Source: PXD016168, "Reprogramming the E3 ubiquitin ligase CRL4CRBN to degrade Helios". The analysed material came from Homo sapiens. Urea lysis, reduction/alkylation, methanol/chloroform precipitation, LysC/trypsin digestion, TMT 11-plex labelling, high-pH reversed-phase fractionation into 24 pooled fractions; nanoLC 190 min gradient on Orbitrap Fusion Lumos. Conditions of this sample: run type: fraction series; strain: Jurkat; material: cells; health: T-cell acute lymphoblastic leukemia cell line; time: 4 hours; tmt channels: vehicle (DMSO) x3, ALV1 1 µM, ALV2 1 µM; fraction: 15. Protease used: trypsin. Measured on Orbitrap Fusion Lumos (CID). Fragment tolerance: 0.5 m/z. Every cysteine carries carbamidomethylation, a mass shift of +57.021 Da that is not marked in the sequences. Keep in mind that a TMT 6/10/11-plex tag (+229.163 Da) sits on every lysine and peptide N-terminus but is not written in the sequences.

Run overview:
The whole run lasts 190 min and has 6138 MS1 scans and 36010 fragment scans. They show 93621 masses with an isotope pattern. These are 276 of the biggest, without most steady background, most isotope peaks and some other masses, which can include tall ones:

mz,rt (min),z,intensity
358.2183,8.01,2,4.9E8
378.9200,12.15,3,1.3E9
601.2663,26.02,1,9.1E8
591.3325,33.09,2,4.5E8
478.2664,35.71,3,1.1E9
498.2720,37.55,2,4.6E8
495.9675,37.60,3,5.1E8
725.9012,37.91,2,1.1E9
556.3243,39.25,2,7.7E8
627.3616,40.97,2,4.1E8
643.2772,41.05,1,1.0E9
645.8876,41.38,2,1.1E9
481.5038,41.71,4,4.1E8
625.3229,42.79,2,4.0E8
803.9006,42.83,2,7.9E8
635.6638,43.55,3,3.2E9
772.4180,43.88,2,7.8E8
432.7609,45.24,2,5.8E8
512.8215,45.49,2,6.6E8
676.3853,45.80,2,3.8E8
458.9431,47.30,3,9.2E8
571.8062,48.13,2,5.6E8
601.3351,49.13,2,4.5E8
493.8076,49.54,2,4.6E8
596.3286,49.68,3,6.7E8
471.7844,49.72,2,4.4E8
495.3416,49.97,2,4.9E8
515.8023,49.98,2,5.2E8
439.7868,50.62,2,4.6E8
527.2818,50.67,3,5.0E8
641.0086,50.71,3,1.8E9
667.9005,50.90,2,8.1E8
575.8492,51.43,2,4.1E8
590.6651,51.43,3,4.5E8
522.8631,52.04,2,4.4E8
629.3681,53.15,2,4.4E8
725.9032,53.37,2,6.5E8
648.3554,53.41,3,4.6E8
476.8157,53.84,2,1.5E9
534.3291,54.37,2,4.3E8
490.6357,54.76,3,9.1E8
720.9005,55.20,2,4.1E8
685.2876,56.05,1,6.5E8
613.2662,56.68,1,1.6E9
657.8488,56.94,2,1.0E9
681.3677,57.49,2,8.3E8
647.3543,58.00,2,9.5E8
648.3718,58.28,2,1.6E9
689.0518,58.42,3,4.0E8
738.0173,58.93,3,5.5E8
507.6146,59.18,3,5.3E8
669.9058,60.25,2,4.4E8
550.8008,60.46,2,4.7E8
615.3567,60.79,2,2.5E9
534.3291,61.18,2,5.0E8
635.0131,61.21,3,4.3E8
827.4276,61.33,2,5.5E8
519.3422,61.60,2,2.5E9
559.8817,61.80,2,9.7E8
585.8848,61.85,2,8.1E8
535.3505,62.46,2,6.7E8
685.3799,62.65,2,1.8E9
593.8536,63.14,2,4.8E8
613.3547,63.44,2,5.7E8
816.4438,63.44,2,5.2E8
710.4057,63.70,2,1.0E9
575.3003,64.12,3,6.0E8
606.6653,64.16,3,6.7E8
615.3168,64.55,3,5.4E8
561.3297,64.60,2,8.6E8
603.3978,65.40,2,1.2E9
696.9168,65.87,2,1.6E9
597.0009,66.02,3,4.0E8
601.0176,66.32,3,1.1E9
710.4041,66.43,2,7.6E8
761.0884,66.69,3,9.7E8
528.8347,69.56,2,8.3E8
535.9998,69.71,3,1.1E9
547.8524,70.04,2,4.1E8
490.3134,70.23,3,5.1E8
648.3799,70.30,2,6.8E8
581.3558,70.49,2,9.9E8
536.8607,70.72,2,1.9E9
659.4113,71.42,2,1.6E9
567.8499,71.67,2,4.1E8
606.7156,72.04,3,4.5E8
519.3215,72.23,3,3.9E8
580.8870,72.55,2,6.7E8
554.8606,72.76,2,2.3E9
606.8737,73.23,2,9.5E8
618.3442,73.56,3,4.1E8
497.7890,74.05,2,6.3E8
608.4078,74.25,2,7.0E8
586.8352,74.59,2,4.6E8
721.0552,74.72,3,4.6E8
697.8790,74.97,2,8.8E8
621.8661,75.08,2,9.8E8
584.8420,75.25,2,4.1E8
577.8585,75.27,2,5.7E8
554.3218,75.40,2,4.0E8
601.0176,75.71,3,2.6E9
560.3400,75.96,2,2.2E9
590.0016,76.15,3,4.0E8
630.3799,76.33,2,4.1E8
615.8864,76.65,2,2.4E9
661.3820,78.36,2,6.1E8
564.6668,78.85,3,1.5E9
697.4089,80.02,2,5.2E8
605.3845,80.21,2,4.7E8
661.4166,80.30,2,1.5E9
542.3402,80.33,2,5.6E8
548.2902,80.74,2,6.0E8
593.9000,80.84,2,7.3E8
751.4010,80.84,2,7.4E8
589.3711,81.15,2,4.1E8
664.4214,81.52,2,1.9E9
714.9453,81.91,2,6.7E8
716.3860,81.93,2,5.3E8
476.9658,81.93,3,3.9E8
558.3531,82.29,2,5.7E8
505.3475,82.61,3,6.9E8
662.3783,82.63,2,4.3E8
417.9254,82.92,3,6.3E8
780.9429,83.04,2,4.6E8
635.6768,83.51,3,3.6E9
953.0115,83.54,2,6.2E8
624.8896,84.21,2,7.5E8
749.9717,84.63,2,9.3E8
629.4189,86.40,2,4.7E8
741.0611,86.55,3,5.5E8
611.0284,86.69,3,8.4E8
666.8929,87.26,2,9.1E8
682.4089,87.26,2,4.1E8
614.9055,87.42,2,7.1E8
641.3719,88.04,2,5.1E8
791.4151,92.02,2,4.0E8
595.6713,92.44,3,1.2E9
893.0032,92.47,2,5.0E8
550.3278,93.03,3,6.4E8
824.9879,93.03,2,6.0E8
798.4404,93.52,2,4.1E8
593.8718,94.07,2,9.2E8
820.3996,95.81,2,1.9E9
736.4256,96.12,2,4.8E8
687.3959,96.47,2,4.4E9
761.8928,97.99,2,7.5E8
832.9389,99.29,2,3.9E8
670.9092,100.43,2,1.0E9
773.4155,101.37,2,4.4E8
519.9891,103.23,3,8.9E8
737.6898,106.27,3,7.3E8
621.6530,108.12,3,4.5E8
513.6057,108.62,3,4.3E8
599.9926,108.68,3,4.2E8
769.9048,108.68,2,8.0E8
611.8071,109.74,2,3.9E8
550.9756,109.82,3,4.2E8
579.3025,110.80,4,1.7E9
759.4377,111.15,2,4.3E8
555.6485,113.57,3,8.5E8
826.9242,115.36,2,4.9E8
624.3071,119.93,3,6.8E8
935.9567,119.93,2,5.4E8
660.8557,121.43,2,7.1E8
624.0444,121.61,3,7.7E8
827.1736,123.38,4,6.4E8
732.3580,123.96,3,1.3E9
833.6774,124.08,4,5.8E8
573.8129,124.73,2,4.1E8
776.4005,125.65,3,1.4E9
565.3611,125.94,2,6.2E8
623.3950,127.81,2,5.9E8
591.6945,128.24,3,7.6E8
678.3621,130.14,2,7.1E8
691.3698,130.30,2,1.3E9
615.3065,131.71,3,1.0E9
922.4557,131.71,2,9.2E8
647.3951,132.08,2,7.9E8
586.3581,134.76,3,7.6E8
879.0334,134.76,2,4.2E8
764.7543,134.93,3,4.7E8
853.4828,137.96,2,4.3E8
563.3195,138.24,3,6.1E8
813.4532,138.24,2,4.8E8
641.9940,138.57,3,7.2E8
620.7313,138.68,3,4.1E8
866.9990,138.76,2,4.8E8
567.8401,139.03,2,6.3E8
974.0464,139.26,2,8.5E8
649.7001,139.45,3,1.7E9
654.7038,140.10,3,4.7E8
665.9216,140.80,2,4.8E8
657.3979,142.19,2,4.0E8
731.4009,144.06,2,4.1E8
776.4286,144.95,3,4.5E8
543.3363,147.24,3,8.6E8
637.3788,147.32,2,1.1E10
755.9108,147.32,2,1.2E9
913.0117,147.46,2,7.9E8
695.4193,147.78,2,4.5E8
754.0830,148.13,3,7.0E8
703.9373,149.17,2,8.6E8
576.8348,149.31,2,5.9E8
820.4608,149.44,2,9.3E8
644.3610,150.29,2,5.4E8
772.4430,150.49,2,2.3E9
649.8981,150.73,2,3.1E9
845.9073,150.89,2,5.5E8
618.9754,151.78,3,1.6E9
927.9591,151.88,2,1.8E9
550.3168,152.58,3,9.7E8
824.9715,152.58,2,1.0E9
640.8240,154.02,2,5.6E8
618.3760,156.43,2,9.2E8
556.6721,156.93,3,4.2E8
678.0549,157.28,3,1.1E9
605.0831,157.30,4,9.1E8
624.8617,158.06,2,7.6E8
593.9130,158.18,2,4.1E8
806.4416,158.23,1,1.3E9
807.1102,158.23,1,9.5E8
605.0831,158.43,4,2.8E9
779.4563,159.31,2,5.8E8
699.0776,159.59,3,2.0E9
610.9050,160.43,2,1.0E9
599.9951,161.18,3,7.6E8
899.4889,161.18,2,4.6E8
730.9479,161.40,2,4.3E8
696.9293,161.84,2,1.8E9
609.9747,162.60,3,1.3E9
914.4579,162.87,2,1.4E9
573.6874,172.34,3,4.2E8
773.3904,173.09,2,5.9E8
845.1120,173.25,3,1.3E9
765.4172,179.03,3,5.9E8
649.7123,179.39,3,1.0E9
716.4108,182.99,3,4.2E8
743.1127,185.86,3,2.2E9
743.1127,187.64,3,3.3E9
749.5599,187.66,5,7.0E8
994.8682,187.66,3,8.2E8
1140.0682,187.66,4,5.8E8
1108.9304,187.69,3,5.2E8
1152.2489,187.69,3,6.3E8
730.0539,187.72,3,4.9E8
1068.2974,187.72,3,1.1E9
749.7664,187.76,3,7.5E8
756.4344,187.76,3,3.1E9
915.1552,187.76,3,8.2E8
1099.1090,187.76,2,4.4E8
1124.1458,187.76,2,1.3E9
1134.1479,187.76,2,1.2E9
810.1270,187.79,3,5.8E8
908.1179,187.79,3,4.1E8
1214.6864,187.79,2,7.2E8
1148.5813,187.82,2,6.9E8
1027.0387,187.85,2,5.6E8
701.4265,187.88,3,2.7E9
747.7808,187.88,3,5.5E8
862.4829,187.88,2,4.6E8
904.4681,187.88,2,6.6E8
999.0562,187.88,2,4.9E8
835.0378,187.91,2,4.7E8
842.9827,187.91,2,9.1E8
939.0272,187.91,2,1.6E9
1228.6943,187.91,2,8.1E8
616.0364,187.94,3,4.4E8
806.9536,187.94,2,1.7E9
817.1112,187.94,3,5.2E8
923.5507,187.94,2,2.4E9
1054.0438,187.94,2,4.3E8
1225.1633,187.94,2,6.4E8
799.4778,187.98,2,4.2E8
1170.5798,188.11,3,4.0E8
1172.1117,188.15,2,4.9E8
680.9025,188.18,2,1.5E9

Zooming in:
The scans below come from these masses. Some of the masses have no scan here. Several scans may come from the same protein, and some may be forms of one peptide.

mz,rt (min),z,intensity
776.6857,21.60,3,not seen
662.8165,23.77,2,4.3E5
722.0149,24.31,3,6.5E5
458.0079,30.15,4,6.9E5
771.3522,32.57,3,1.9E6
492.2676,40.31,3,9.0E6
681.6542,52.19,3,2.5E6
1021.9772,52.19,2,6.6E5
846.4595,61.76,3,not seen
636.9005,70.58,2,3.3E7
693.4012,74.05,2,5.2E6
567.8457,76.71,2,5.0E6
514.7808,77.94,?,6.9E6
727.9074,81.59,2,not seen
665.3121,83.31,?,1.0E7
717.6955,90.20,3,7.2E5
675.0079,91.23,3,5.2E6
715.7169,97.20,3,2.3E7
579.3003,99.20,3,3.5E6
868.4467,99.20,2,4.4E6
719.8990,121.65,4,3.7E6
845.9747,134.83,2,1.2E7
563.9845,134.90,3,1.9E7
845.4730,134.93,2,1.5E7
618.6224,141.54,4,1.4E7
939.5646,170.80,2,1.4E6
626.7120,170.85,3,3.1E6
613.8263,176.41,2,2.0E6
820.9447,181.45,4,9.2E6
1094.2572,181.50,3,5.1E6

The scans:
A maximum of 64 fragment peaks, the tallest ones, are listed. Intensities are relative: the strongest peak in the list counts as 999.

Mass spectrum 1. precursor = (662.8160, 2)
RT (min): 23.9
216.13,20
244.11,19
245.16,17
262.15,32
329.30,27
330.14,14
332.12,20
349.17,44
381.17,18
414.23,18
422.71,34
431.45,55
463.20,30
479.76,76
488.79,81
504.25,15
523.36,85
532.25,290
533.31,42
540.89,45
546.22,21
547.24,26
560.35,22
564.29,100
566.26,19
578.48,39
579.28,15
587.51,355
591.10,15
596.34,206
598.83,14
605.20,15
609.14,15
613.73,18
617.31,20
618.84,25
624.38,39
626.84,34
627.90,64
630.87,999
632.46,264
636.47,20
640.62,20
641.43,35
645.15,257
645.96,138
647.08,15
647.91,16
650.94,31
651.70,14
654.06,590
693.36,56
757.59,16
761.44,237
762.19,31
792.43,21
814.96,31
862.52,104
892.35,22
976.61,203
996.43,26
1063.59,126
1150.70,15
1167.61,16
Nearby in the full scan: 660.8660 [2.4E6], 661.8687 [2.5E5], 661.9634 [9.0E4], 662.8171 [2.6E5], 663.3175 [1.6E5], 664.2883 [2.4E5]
Peptide: VGM[+15.9949]VETNSQD
ID confidence: firm
Protein: Peptidyl-prolyl cis-trans isomerase-like 1 (PPIL1, Q9Y3C6)
Fragment annotation: parent-H2O 2+ 654.06, b4 632.46, b5 761.44, b7 976.61, b8 1063.59, b6 862.52, y5 564.29, y6 693.36, y3 349.17, b3 533.31, y2 262.15, y4 463.20, b1 329.30, y5-NH3 547.24, y9 996.43, y5-H2O 546.22, y7 792.43

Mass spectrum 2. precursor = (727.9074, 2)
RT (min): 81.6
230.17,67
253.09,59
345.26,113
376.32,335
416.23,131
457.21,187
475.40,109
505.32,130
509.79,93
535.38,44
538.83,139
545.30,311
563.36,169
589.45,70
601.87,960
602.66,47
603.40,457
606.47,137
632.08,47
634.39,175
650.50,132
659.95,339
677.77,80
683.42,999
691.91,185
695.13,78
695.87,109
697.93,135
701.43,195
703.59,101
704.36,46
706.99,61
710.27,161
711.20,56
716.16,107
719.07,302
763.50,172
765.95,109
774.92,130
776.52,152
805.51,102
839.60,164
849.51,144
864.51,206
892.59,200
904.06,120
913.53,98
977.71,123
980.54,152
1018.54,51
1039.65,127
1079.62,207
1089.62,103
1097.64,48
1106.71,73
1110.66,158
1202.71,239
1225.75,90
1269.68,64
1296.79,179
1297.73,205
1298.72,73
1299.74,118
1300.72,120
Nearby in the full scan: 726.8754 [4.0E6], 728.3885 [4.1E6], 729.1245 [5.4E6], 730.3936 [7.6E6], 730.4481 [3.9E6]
Peptide: DAFSAQMVK
ID confidence: firm
Protein: Histone-lysine N-methyltransferase, H3 lysine-36 specific (NSD1, Q96L73)
Fragment annotation: y1 376.32, b3-H2O 545.30, parent-H2O 2+ 719.07, b8 1079.62, y6 892.59, b3 563.36, y8 1110.66, b7 980.54, b6 849.51, y3 606.47, b4 650.50, b2 416.23, y7 1039.65, b1 345.26, y2 475.40, y5 805.51, y3-NH3 589.45, a3 535.38

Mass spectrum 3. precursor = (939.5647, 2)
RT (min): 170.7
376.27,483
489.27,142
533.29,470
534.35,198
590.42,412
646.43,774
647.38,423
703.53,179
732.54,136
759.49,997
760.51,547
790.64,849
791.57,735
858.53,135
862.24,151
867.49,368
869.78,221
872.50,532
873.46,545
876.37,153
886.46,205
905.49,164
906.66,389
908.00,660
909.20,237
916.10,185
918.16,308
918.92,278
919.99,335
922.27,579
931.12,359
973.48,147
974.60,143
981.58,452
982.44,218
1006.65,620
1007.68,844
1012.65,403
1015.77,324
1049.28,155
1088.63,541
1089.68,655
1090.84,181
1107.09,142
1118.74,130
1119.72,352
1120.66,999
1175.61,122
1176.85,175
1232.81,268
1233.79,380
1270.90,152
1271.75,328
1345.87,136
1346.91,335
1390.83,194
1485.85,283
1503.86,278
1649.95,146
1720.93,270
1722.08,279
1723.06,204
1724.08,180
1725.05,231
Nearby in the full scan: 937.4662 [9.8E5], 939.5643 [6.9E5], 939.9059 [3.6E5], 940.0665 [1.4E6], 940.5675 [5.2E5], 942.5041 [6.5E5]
Peptide: SSELIITDSITLK
ID confidence: firm
Protein: Dual specificity protein kinase TTK (TTK, P33981)
Fragment annotation: b5 759.49, y5 790.64, b4 646.43, y7 1006.65, b5 M+1 760.51, b8 1088.63, b6 872.50, y1 or a2 376.27, b3 533.29, b4 M+1 647.38, y3 590.42, y8 1119.72, y9 1232.81, b3 M+1 534.35, y4 703.53, y6 905.49, b7 973.48, y2 489.27, y10 1345.87, b9 1175.61

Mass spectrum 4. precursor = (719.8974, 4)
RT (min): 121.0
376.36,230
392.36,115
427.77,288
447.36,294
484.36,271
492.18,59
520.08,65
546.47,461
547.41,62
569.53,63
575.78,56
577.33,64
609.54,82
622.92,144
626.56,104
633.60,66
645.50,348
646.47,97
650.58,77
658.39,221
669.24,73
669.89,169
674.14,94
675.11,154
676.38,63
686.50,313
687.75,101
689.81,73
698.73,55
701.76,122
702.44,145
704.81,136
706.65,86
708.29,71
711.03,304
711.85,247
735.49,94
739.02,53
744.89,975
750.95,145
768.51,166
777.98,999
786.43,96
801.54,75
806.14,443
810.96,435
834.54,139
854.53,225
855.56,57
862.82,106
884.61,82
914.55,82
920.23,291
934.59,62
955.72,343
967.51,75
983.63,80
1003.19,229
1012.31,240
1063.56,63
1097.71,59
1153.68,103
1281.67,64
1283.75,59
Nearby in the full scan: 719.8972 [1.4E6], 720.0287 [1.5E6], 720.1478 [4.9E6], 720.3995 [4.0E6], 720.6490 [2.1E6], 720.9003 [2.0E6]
Peptide: NIDNPALADIYTEHAHQVVVAK
ID confidence: firm
Protein: WD repeat-containing protein 1 (WDR1, O75083)
Fragment annotation: b19 3+ 777.98, b18 3+ 744.89, y3 546.47, y12 2+ 806.14, b20 3+ 810.96, y4 645.50, y15 2+ 955.72, b4 686.50, y2 447.36, y14 2+ 920.23, b7 2+ 484.36, y16 2+ 1012.31, y1 376.36, b16 2+ or y16-H2O 2+ 1003.19, b6 854.53, b21 3+ 834.54, y13 2+ 862.82, b9 1153.68, y4 M+1 646.47, y10 2+ 674.14, b11-H2O 2+ 706.65, y9 2+ 609.54, b7 967.51, y3 M+1 547.41, b15 2+ 934.59, b6 M+1 855.56

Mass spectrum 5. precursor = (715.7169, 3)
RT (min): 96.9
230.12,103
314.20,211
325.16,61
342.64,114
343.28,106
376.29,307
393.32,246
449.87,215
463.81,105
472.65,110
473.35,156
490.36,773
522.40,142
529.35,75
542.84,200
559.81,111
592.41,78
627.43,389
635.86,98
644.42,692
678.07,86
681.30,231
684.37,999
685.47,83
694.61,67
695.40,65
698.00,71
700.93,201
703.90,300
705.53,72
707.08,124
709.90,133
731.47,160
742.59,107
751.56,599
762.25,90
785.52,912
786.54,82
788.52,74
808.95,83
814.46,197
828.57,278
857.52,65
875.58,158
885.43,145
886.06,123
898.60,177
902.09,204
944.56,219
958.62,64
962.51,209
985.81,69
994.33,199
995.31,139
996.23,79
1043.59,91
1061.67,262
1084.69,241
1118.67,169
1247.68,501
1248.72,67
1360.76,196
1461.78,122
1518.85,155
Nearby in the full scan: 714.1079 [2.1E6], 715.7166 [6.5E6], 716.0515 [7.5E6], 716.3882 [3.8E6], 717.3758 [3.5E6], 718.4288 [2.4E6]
Peptide: LWDSGSSVGEITGHNK
ID confidence: firm
Protein: WD repeat-containing protein 1 (WDR1, O75083)
Fragment annotation: y4 684.37, y5 785.52, y2 490.36, b3 644.42, y13 2+ 751.56, b10 1247.68, y3 627.43, y1 376.29, b14 2+ 828.57, b8 1061.67, y5 2+ 393.32, y8 1084.69, b11 2+ 681.30, b7-H2O 944.56, y6 2+ 449.87, b7 962.51, y15 2+ 902.09, y8 2+ 542.84, b11 1360.76, y6 898.60, b9 1118.67, b4 731.47, b6 875.58, y2-NH3 473.35, b13 1518.85, b15 2+ 885.43, b8-H2O 2+ 522.40, parent-H2O 3+ 709.90, b12 1461.78, b9 2+ 559.81, y12 3+ 472.65, y13-H2O 2+ 742.59, b1 343.28, y10 2+ 635.86, b8-H2O 1043.59, y14 2+ 808.95, y4 M+1 685.47, y5 M+1 786.54, y9 2+ 592.41, b2 529.35, b5 788.52, b10 M+1 1248.72, b6-H2O 857.52

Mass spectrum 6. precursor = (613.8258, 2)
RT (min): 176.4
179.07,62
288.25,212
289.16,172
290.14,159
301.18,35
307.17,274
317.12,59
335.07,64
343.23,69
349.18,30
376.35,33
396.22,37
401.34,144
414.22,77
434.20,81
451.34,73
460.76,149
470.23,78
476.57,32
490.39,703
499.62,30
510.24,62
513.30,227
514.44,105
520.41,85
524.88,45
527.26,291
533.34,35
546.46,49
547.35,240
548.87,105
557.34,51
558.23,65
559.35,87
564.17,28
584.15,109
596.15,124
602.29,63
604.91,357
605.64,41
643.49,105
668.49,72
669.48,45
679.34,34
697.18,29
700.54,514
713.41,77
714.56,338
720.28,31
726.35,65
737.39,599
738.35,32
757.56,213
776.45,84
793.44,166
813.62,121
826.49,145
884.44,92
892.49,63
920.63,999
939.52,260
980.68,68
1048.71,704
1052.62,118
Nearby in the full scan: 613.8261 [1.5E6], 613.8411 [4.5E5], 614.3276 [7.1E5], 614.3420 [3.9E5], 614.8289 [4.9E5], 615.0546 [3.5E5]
Peptide: LFPIGYQC
ID confidence: firm
Protein: Histone-lysine N-methyltransferase 2A (KMT2A, Q03164) (or a close relative)
Fragment annotation: b6 920.63, b7 1048.71, b2 490.39, y6 737.39, b4 700.54, parent-H2O 2+ 604.91, y4 527.26, y2 307.17, b5 757.56, y7 884.44, a3 559.35, y3 470.23, b1 343.23, y4-NH3 510.24, y1 179.07, y6 M+1 738.35, y6-NH3 720.28

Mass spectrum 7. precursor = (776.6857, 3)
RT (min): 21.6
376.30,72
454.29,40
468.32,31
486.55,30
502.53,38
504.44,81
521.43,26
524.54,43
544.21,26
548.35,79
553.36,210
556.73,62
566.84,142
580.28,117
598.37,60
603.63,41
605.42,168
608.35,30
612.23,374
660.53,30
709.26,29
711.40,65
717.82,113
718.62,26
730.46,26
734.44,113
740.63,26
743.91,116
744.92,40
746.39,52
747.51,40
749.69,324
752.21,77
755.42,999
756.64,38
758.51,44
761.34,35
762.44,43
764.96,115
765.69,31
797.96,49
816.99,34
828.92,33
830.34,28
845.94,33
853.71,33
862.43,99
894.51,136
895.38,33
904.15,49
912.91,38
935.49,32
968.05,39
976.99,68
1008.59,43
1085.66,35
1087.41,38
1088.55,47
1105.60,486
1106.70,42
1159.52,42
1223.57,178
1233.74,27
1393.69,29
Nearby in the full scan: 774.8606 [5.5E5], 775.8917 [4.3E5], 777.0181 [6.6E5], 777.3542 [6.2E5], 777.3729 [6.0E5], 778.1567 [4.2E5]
Peptide: FM[+15.9949]NHCCQPNCETQK
ID confidence: firm
Protein: Histone-lysine N-methyltransferase, H3 lysine-36 specific (NSD1, Q96L73)
Fragment annotation: y7 1105.60, b7 2+ 612.23, y7 2+ 553.36, b7 1223.57, y3 605.42, y5 894.51, b9 2+ 717.82, y4 734.44, b11 2+ 862.43, y2 504.44, b6 2+ 548.35, y1 376.30, b10 2+ 797.96, y7-NH3 1088.55, y6 1008.59, y7 M+1 1106.70, b12 2+ 912.91, y11 2+ 845.94, y5 M+1 895.38, b5 935.49, b5 2+ 468.32, y9 1393.69, y8 1233.74

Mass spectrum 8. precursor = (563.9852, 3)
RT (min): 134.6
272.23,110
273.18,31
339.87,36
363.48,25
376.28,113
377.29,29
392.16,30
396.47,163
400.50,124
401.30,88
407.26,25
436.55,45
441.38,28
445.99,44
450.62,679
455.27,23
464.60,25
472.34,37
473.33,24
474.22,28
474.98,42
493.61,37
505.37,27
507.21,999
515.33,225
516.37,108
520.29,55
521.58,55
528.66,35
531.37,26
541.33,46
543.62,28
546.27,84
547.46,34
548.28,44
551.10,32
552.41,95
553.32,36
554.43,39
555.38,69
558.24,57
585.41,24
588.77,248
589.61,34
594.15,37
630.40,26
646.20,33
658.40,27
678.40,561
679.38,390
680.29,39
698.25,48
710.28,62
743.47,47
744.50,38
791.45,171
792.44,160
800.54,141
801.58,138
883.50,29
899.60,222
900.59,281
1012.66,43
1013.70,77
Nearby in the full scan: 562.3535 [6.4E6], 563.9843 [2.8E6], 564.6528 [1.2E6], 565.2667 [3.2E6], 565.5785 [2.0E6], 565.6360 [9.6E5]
Peptide: IEGTLGVLYDQPR
ID confidence: firm
Protein: Mediator of RNA polymerase II transcription subunit 12 (MED12, Q93074)
Fragment annotation: b8 2+ 507.21, b7 2+ 450.62, y5 678.40, b9 2+ 588.77, y4 515.33, b7 899.60, y6 791.45, y6 2+ 396.47, b6 800.54, y2 272.23, b5 743.47, y7 2+ 445.99, b8 1012.66, b2 472.34, b4 630.40

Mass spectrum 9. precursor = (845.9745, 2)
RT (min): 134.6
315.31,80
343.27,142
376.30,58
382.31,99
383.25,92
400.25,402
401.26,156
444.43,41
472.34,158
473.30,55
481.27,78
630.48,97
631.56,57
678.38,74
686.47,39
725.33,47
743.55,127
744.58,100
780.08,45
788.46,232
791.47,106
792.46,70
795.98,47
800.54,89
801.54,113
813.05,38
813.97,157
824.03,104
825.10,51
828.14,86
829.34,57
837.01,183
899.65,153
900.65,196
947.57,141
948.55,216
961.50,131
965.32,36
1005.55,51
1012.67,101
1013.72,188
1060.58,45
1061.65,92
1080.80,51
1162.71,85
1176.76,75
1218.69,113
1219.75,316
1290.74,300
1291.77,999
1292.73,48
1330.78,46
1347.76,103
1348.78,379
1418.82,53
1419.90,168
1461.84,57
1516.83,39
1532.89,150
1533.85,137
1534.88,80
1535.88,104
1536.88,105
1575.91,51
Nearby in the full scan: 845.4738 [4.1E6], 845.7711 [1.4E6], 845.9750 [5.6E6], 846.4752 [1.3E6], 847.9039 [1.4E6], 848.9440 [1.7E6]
Peptide: IEGTLGVLYDQPR via the M+1 peak
ID confidence: firm
Protein: Mediator of RNA polymerase II transcription subunit 12 (MED12, Q93074)
Fragment annotation: y3 400.25, b10 1290.74, b2 472.34, b7 899.65, b1 343.27, y8 947.57, b5 743.55, y11 1218.69, y6 791.47, y12 1347.76, b8 1012.67, y3-H2O 382.31, b4 630.48, b6 800.54, a1 315.31, y5 678.38, y6 M+1 792.46, b2 M+1 473.30, b11 1418.82, y12-NH3 1330.78, y9 1060.58, a2 444.43

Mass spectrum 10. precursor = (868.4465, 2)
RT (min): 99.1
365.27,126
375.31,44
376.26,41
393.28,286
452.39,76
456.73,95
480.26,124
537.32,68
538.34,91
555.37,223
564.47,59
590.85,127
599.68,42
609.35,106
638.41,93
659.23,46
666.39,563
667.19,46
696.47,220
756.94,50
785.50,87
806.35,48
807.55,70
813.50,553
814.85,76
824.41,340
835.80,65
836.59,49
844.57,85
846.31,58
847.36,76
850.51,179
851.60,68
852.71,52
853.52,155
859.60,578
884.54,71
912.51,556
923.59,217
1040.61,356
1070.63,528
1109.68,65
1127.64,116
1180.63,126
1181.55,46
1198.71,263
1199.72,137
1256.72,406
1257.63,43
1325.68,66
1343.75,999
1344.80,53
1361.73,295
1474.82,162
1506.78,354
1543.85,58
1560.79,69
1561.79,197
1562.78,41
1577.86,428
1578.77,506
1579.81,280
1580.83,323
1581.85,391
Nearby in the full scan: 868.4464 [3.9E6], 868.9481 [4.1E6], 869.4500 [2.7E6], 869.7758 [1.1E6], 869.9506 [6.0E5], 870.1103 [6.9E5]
Peptide: YSGEFVQSAYLSR
ID confidence: firm
Protein: Mediator of RNA polymerase II transcription subunit 12 (MED12, Q93074)
Fragment annotation: y12 1343.75, parent-H2O 2+ 859.60, b4 666.39, b6 912.51, b5 813.50, y9 1070.63, y11 1256.72, b7 1040.61, y7 824.41, b10 1361.73, b1 393.28, b9 1198.71, y6 696.47, y8 923.59, b12 1561.79, b11 1474.82, y10 1199.72, b9-H2O 1180.63, a1 365.27, b2 480.26, b8 1127.64, y5 609.35, a4 638.41, y4 538.34, a5 785.50, a2 452.39, a6 884.54, y7-NH3 807.55, b3 537.32, y12-H2O 1325.68, b8-H2O 1109.68, b12-H2O 1543.85, y3 375.31, y11 M+1 1257.63, b12 M+1 1562.78

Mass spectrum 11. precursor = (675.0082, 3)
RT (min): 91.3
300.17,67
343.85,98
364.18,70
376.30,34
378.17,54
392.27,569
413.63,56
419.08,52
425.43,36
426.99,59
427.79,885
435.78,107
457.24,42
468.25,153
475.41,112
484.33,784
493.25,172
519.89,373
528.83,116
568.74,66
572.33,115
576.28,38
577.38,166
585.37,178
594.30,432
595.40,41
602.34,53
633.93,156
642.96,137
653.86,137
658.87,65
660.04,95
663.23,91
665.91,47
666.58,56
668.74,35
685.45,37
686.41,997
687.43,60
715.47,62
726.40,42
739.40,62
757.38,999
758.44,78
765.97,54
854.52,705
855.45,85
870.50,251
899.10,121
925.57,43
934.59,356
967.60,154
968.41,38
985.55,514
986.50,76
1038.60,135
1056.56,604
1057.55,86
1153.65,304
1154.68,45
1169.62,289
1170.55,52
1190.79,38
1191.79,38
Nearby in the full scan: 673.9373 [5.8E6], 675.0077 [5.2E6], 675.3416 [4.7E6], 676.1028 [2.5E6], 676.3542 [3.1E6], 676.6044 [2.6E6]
Relative to scan 4, this peptide measures about 853.56 Da lighter. The peaks in common include that scan's b4, b6, b7, b9 and b15 2+. Moved by the same mass, divided by the ion's charge: scan 4's y13 2+ to 435.78 (y7 2+ here), y15 2+ to 528.83 (y9 2+ here), y16 2+ to 585.37 (y10 2+ here).
Peptide: NIDNPALADIYTEHAH
ID confidence: firm
Protein: WD repeat-containing protein 1 (WDR1, O75083)
Fragment annotation: y6 757.38, b4 686.41, b6 854.52, y9 1056.56, b5 2+ 392.27, y8 985.55, y5 594.30, b8 2+ 519.89, b15 2+ 934.59, b9 1153.65, y10 1169.62, y7 870.50, y10 2+ 585.37, y4 493.25, b9 2+ 577.38, b10 2+ 633.93, b7 967.60, b8 1038.60, b14 2+ 899.10, y9 2+ 528.83, b3 572.33, y7 2+ 435.78, b4 2+ 343.85, y9 M+1 1057.55, b6 M+1 855.45, y6 M+1 758.44, y8 M+1 986.50, y3 364.18, b11 2+ 715.47, y6-H2O 739.40, b4 M+1 687.43, b12 2+ 765.97, y10 M+1 1170.55, b9 M+1 1154.68, b15-H2O 2+ 925.57, b2 457.24, y13 2+ 726.40, y5 M+1 595.40, b7 M+1 968.41

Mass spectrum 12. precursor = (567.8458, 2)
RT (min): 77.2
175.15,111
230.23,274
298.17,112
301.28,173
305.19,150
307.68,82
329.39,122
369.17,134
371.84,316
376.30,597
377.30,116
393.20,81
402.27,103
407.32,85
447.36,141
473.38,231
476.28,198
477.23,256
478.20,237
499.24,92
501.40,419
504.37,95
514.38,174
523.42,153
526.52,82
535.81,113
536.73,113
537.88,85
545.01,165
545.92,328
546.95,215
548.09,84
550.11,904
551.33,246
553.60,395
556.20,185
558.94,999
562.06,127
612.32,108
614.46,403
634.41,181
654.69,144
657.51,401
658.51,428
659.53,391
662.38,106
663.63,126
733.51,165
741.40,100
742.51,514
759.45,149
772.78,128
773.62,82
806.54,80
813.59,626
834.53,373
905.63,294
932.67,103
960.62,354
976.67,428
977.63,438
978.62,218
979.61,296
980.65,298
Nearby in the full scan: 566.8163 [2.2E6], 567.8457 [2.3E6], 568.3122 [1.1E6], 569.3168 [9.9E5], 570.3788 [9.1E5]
Peptide: ATVIQAFR
ID confidence: firm
Protein: Nucleolar pre-ribosomal-associated protein 1 (URB1, O60287)
Fragment annotation: parent-H2O 2+ 558.94, b6 813.59, b5 742.51, b3 501.40, b4 614.46, y7 834.53, b7 960.62, a3 473.38, y5 634.41, b1 301.28, y6 733.51, y2-NH3 305.19, y1 175.15, b2 402.27, y3 393.20

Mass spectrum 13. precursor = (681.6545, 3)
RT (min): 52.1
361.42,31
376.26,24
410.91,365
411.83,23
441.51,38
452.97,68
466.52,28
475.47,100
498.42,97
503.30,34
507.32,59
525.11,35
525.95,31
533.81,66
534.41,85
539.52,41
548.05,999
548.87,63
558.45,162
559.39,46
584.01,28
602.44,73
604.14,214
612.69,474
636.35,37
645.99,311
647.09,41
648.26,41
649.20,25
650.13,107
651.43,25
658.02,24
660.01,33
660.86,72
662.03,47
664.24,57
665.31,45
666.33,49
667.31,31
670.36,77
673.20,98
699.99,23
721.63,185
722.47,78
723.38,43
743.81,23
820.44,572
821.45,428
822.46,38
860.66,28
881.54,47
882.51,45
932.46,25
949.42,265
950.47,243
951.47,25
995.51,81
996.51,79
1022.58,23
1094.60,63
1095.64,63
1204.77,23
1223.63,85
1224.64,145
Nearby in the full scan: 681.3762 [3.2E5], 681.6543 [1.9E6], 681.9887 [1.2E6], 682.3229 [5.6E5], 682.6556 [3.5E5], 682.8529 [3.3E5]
Peptide: NTIYCNVEPSESNMR
ID confidence: firm
Protein: Mediator of RNA polymerase II transcription subunit 12 (MED12, Q93074)
Fragment annotation: b7 2+ 548.05, y7 820.44, b8 2+ 612.69, y7 2+ 410.91, y8 949.42, b4 721.63, b3 558.45, y8 2+ 475.47, b6 2+ 498.42, b8 1223.63, b6 995.51, b4 M+1 722.47, b9 2+ 660.86, b7 1094.60, y4 507.32, b5 881.54, b3 M+1 559.39, y5 636.35, y8-NH3 932.46

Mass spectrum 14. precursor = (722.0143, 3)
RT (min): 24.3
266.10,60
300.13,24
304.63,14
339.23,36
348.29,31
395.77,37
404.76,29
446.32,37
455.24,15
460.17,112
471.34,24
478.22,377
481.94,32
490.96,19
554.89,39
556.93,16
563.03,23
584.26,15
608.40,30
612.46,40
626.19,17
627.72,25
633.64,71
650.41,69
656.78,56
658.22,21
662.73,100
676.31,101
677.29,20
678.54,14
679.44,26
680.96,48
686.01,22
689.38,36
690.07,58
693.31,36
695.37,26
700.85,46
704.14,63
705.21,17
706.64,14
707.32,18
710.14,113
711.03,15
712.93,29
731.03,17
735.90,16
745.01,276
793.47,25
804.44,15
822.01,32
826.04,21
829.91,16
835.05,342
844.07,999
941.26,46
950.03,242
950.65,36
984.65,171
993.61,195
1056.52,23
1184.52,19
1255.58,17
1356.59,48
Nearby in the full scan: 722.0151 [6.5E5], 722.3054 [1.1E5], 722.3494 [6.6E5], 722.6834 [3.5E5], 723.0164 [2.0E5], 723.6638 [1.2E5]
Peptide: IQHSITAQDHQPTPDSC
ID confidence: firm
Protein: Nuclear transport factor 2 (NUTF2, P61970)
Fragment annotation: b13 2+ 844.07, y4 478.22, b13-H2O 2+ 835.05, b11 2+ 745.01, b15 2+ 950.03, b16 2+ 993.61, b16-H2O 2+ 984.65, y4-H2O 460.17, y6 676.31, b16 3+ 662.73, y2 266.10, y12 1356.59, b10 2+ 680.96, b9 2+ 612.46, b8 2+ 554.89, b4 2+ 348.29, b3 608.40, b5 2+ 404.76, b4 695.37, b12 2+ 793.47, y9 1056.52, y6-H2O 658.22, y6 M+1 677.29, y10 1184.52, y11 1255.58

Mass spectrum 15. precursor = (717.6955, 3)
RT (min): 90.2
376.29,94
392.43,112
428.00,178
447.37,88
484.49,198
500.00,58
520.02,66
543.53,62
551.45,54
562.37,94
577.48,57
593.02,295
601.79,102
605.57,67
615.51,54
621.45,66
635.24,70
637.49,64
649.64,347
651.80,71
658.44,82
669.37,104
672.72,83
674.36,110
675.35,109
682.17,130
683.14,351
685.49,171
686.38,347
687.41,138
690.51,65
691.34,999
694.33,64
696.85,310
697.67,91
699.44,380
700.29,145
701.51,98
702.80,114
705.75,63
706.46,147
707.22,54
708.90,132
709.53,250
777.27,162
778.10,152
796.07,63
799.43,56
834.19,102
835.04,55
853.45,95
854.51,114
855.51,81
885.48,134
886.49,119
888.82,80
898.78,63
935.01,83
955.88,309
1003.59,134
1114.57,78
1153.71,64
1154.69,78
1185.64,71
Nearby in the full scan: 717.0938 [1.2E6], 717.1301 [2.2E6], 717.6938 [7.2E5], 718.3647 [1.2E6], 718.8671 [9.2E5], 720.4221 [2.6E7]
Peptide: NIDNPALADIYTEHAHQ
ID confidence: tentative
Protein: WD repeat-containing protein 1 (WDR1, O75083), if the peptide is right
Fragment annotation: y11 2+ 649.64, b4 686.38, y10 2+ 593.02, b11-H2O 2+ 706.46, b4 M+1 687.41, y7 885.48, b6 854.51, b4-NH3 or b16 3+ 669.37, a4 658.44, y5 621.45, b8 2+ 520.02, b9 1153.71, y8 2+ 500.00, b9 2+ 577.48

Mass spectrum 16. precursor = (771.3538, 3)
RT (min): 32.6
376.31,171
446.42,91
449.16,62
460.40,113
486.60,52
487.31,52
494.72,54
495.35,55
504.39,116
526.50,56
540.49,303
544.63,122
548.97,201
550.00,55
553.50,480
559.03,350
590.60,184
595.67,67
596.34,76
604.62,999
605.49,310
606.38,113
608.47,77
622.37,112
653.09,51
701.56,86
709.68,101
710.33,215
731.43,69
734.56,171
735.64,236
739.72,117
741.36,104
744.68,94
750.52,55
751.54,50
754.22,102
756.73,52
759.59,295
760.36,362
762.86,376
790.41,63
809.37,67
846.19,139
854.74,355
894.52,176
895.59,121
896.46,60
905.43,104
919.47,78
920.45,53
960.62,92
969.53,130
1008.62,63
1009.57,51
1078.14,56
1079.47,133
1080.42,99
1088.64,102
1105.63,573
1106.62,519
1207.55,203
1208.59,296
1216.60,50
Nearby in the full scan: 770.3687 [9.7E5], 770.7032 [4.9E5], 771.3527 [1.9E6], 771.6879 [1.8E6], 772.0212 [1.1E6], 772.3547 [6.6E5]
Against scan 7, this peptide measures about 16.00 Da lighter. Recurring here: that scan's y2, y3, y4, y5, y6, y7, y7 2+ and y11 2+. Shifted by that mass, divided by the ion's charge: that scan's b5 to 919.47, b5 2+ to 460.40, b6 2+ to 540.49, b7 to 1207.55, b7 2+ to 604.62.
Peptide: FMNHCCQPNCETQK
ID confidence: firm
Protein: Histone-lysine N-methyltransferase, H3 lysine-36 specific (NSD1, Q96L73)
Fragment annotation: b7 2+ 604.62, y7 1105.63, y7 2+ 553.50, b11 2+ 854.74, y3 605.49, b6 2+ 540.49, b4 759.59, b7 1207.55, y5 894.52, y4 734.56, y1 376.31, y11 2+ 846.19, b6 1079.47, y5 M+1 895.59, y2 504.39, b5 2+ 460.40, y3 M+1 606.38, b3 622.37, b4-H2O 741.36, b6 M+1 1080.42, b5 919.47, y8-H2O 2+ 608.47, a4 731.43, y6 1008.62, b5 M+1 920.45, y2-NH3 487.31, y6 M+1 1009.57, b8 2+ 653.09, y8-NH3 1216.60

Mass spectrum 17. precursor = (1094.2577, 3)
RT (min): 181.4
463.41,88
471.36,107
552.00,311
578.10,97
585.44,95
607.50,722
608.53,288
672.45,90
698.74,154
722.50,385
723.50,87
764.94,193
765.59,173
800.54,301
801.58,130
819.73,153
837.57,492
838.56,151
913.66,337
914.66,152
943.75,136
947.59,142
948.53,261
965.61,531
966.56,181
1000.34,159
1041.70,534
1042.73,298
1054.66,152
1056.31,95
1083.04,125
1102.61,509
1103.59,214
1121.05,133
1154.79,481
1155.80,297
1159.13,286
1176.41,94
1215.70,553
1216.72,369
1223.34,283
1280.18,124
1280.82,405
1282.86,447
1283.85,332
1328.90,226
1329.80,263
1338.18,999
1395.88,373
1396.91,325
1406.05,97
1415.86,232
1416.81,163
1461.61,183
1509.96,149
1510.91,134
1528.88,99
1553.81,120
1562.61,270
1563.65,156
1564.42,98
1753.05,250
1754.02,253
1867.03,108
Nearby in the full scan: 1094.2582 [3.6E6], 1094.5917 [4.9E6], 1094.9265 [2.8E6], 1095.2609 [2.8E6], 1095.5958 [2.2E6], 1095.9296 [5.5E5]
Peptide: IQNSQLQLQLNQDLSILHQDDGSSK
ID confidence: firm
Protein: Homeobox protein PKNOX1 (PKNOX1, P55347)
Fragment annotation: b21 2+ 1338.18, y4 607.50, y9 1215.70, b7 1041.70, y7 965.61, y8 1102.61, y6 837.57, b8 1154.79, b9 1282.86, y5 722.50, b10 1395.88, y9 M+1 1216.72, b6 913.66, b9 M+1 1283.85, b10 M+1 1396.91, y8 2+ 552.00, b5 800.54, b7 M+1 1042.73, b8 M+1 1155.80, y4 M+1 608.53, b18 2+ 1159.13, y7-NH3 948.53, b13 M+1 1754.02, b13 1753.05, y11 1415.86, y10 1328.90, y8 M+1 1103.59, y12 2+ 764.94, y7 M+1 966.56, y11 M+1 1416.81, y16 2+ 1000.34, b10 2+ 698.74, b12 2+ 819.73, b6 M+1 914.66, y6 M+1 838.56, b11 1509.96, y7-H2O 947.59, y15 2+ 943.75, b11 M+1 1510.91, y18 2+ 1121.05, b5 M+1 801.58, b20 2+ 1280.18, b2 471.36, y12 1528.88, y23 2+ 1406.05, b8 2+ 578.10, b3 585.44, b4 672.45, y2 463.41, y5 M+1 723.50

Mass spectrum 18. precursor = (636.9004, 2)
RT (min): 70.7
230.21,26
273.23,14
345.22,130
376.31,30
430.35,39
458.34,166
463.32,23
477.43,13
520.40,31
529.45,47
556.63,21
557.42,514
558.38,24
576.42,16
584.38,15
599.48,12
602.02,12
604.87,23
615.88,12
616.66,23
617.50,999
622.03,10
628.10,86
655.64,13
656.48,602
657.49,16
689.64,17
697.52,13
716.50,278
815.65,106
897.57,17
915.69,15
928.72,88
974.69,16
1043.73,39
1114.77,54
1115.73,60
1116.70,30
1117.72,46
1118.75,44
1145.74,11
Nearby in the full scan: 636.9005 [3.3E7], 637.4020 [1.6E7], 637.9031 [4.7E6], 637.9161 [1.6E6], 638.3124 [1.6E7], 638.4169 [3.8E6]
Peptide: DLVVPGSK
ID confidence: firm
Protein: Dual specificity protein kinase TTK (TTK, P33981)
Fragment annotation: y4 617.50, b4 656.48, b3 557.42, y5 716.50, b2 458.34, b1 345.22, y6 815.65, y7 928.72, parent-H2O 2+ 628.10, a3 529.45, a2 430.35, y3 520.40, y1 376.31, b3 M+1 558.38, y2 463.32, b7 897.57, b4 M+1 657.49

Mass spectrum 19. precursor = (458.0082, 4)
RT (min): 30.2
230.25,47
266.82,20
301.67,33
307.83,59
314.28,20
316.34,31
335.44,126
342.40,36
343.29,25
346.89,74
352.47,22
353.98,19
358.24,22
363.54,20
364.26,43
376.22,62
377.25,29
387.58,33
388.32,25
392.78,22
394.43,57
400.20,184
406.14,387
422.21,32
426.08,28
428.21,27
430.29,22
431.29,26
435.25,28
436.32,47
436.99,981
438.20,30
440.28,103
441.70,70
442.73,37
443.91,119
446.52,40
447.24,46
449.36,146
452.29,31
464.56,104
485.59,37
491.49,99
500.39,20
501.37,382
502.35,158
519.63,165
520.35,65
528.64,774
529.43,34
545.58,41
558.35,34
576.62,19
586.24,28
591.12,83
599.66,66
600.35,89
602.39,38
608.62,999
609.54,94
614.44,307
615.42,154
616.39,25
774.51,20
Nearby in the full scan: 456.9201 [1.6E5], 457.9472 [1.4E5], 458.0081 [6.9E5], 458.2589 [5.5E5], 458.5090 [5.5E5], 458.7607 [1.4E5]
Peptide: ITGLCQEEHRK
ID confidence: firm
Protein: Large ribosomal subunit protein mL66 (MRPS18A, Q9NVS2)
Fragment annotation: y7 2+ 608.62, y6 2+ 528.64, y7 3+ 406.14, b3 501.37, b4 614.44, y6-H2O 2+ or y6-NH3 2+ 519.63, b3 M+1 502.35, b4 M+1 615.42, y3 2+ 335.44, y5 2+ 464.56, y1 376.22, b5 774.51

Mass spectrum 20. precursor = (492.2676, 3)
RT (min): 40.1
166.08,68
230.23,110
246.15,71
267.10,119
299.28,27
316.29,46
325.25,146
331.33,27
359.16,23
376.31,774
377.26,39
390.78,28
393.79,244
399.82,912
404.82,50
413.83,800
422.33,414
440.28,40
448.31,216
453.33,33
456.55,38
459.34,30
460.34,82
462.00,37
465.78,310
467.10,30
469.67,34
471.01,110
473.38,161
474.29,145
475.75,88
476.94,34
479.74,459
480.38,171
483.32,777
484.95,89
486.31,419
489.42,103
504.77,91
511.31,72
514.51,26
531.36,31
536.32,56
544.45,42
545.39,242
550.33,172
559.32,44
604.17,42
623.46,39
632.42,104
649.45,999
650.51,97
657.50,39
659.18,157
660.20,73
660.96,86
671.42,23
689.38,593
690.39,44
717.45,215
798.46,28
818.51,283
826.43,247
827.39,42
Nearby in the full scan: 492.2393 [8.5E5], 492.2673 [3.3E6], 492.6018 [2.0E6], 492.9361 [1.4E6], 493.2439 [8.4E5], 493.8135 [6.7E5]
Peptide: WESGHCLK
ID confidence: firm
Protein: Deoxyribonuclease TATDN1 (TATDN1, Q6P1N9)
Fragment annotation: y3 649.45, b5 2+ 413.83, y1 376.31, b4 689.38, parent-H2O 3+ 486.31, y5 2+ 422.33, y6 2+ 465.78, b5 826.43, y4 2+ 393.79, b2 545.39, b7 2+ 550.33, y3 2+ 325.25, b3 or y3-NH3 632.42, y2 489.42, y3 M+1 650.51, b6-H2O 2+ 484.95, b4 M+1 690.39, b5 M+1 827.39, y1 M+1 377.26

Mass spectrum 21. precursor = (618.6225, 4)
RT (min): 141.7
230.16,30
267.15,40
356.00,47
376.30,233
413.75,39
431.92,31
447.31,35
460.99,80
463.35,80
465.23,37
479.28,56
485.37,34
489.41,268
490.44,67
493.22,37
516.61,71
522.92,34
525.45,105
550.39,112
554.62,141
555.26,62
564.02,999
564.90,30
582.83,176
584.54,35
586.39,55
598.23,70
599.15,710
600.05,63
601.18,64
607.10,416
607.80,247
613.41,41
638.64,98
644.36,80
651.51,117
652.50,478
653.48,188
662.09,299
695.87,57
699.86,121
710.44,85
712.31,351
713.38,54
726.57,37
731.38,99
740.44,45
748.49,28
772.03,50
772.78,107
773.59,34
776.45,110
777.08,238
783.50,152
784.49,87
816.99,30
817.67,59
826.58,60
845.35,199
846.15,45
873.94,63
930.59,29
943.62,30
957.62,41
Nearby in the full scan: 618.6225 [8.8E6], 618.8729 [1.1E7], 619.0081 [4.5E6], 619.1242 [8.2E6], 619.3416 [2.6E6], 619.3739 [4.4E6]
Peptide: AALQILKPEEHMYLK
ID confidence: firm
Protein: Nucleolar pre-ribosomal-associated protein 1 (URB1, O60287)
Fragment annotation: b11 3+ 564.02, b7 2+ 599.15, y3 652.50, b9 2+ 712.31, b13 3+ 662.09, y2 489.41, y1 376.30, b11 2+ 845.35, y3 M+1 653.48, y10 3+ 582.83, y4 783.50, b10 2+ 776.45, y6 2+ 525.45, y8 2+ or b8-H2O 2+ 638.64, y4 M+1 784.49, y2 M+1 490.44, b4 613.41, b5 726.57, b3 485.37, y9 2+ 816.99

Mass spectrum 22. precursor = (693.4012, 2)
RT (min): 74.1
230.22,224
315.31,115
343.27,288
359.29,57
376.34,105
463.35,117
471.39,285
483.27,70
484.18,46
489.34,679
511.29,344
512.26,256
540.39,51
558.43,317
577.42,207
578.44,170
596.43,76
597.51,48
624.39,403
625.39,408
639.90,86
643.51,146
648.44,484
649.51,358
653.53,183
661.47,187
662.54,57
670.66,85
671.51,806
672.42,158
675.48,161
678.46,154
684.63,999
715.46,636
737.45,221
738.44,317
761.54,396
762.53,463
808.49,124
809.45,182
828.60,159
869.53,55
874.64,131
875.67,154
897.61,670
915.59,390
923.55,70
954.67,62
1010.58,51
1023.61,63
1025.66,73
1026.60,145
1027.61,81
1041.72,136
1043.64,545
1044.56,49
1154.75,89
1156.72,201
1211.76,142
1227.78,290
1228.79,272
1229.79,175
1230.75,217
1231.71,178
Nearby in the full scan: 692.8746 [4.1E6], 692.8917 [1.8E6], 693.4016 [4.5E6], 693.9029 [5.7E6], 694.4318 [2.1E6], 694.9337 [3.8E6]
Peptide: LQSLPEGSLGR
ID confidence: firm
Protein: Ubiquinone biosynthesis protein COQ4 homolog, mitochondrial (COQ4, Q9Y3A0)
Fragment annotation: parent-H2O 2+ 684.63, b4 671.51, y5 489.34, b6 897.61, y7 715.46, y10 1043.64, y9 915.59, b3 558.43, b1 343.27, b2 471.39, b4-H2O 653.53, y8 828.60, b4 M+1 672.42, a4 643.51, y10-NH3 1026.60, b10 1211.76, b8 1041.72, a1 315.31, b9 1154.75, y10-NH3 M+1 1027.61, y10-H2O 1025.66, b8-H2O 1023.61, b7 954.67, a6 869.53, b3-H2O 540.39, y10 M+1 1044.56

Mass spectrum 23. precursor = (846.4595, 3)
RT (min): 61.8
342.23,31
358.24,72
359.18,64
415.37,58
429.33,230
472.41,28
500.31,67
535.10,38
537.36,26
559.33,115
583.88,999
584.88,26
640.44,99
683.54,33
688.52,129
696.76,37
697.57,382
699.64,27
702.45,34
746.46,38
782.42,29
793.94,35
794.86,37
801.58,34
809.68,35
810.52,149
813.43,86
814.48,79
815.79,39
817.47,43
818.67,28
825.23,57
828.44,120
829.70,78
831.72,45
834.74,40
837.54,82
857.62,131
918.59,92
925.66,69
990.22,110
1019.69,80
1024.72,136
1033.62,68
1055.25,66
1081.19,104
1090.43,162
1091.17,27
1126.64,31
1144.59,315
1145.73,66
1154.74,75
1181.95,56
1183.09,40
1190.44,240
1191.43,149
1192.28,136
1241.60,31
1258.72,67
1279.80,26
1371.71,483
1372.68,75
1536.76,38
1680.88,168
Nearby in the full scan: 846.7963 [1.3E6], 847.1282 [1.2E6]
Peptide: QAAKPPDLNPETEESIPSR
ID confidence: firm
Protein: Histone-lysine N-methyltransferase 2A (KMT2A, Q03164)
Fragment annotation: b7 2+ 583.88, y12 1371.71, b9 2+ 697.57, y10 1144.59, b2 429.33, y15 1680.88, b16 2+ or y18 2+ 1090.43, b11 2+ 810.52, b15-H2O 2+ 1024.72, b4 857.62, y6 or b9-H2O 2+ 688.52, y5 559.33, b14 2+ 990.22, b16-H2O 2+ 1081.19, b8 2+ 640.44, y8 918.59, y16 2+ 1019.69, y12 M+1 1372.68, b1 358.24, b13 2+ 925.66, y11 1258.72, b3 500.31, y10 M+1 1145.73, y17 2+ 1055.25, y7 817.47, b11-H2O 2+ 801.58, y3-NH3 342.23, y10-H2O 1126.64, y11-NH3 1241.60, y7 M+1 818.67, b8 1279.80

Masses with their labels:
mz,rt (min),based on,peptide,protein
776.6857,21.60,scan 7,FM[+15.9949]NHCCQPNCETQK,NSD1
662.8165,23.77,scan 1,VGM[+15.9949]VETNSQD,PPIL1
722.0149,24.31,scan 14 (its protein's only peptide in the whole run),IQHSITAQDHQPTPDSC,NUTF2 (rests on one peptide)
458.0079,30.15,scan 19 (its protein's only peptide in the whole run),ITGLCQEEHRK,MRPS18A (rests on one peptide)
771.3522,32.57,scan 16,FMNHCCQPNCETQK,NSD1
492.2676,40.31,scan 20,WESGHCLK,TATDN1
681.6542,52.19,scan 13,NTIYCNVEPSESNMR,MED12
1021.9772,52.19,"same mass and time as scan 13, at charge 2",NTIYCNVEPSESNMR,MED12
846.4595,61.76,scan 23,QAAKPPDLNPETEESIPSR,KMT2A
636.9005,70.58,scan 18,DLVVPGSK,TTK
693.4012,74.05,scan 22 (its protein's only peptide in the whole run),LQSLPEGSLGR,COQ4 (rests on one peptide)
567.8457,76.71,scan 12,ATVIQAFR,URB1
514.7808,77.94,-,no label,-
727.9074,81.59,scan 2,DAFSAQMVK,NSD1
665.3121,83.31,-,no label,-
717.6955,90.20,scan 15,NIDNPALADIYTEHAHQ (only a guess),"WDR1, if the peptide is right"
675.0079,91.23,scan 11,NIDNPALADIYTEHAH,WDR1
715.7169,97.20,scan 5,LWDSGSSVGEITGHNK,WDR1
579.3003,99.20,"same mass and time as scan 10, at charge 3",YSGEFVQSAYLSR,MED12
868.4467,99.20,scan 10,YSGEFVQSAYLSR,MED12
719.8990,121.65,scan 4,NIDNPALADIYTEHAHQVVVAK,WDR1
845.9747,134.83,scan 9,IEGTLGVLYDQPR via the M+1 peak,MED12
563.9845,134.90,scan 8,IEGTLGVLYDQPR,MED12
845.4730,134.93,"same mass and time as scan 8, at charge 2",IEGTLGVLYDQPR,MED12
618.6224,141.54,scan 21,AALQILKPEEHMYLK,URB1
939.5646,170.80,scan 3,SSELIITDSITLK,TTK
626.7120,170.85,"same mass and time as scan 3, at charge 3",SSELIITDSITLK,TTK
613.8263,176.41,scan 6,LFPIGYQC,KMT2A (or a close relative)
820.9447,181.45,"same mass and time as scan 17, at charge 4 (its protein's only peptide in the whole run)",IQNSQLQLQLNQDLSILHQDDGSSK,PKNOX1 (rests on one peptide)
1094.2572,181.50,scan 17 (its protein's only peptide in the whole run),IQNSQLQLQLNQDLSILHQDDGSSK,PKNOX1 (rests on one peptide)

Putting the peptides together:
- Scans 2, 7 and 16: 2 peptides of Histone-lysine N-methyltransferase, H3 lysine-36 specific (NSD1, Q96L73). These scans cover residues 1032-1040 and 2018-2031 of its 2696 residues.
- Scans 3 and 18: 2 peptides of Dual specificity protein kinase TTK (TTK, P33981). These scans cover residues 308-315 and 345-357 of its 857 residues.
- Scans 4, 5 and 11: 3 peptides of WD repeat-containing protein 1 (WDR1, O75083). These scans cover residues 44-65 and 132-147 of its 606 residues. Scan 15 may belong here too.
- Scans 6 and 23: 2 peptides of Histone-lysine N-methyltransferase 2A (KMT2A, Q03164). These scans cover residues 1665-1683 and 2044-2051 of its 3969 residues. 1 of the peptides could also come from a close relative.
- Scans 8, 9, 10 and 13: 3 peptides of Mediator of RNA polymerase II transcription subunit 12 (MED12, Q93074). These scans cover residues 283-295, 718-730 and 1002-1016 of its 2177 residues.
- Scans 12 and 21: 2 peptides of Nucleolar pre-ribosomal-associated protein 1 (URB1, O60287). These scans cover residues 1737-1751 and 1954-1961 of its 2271 residues.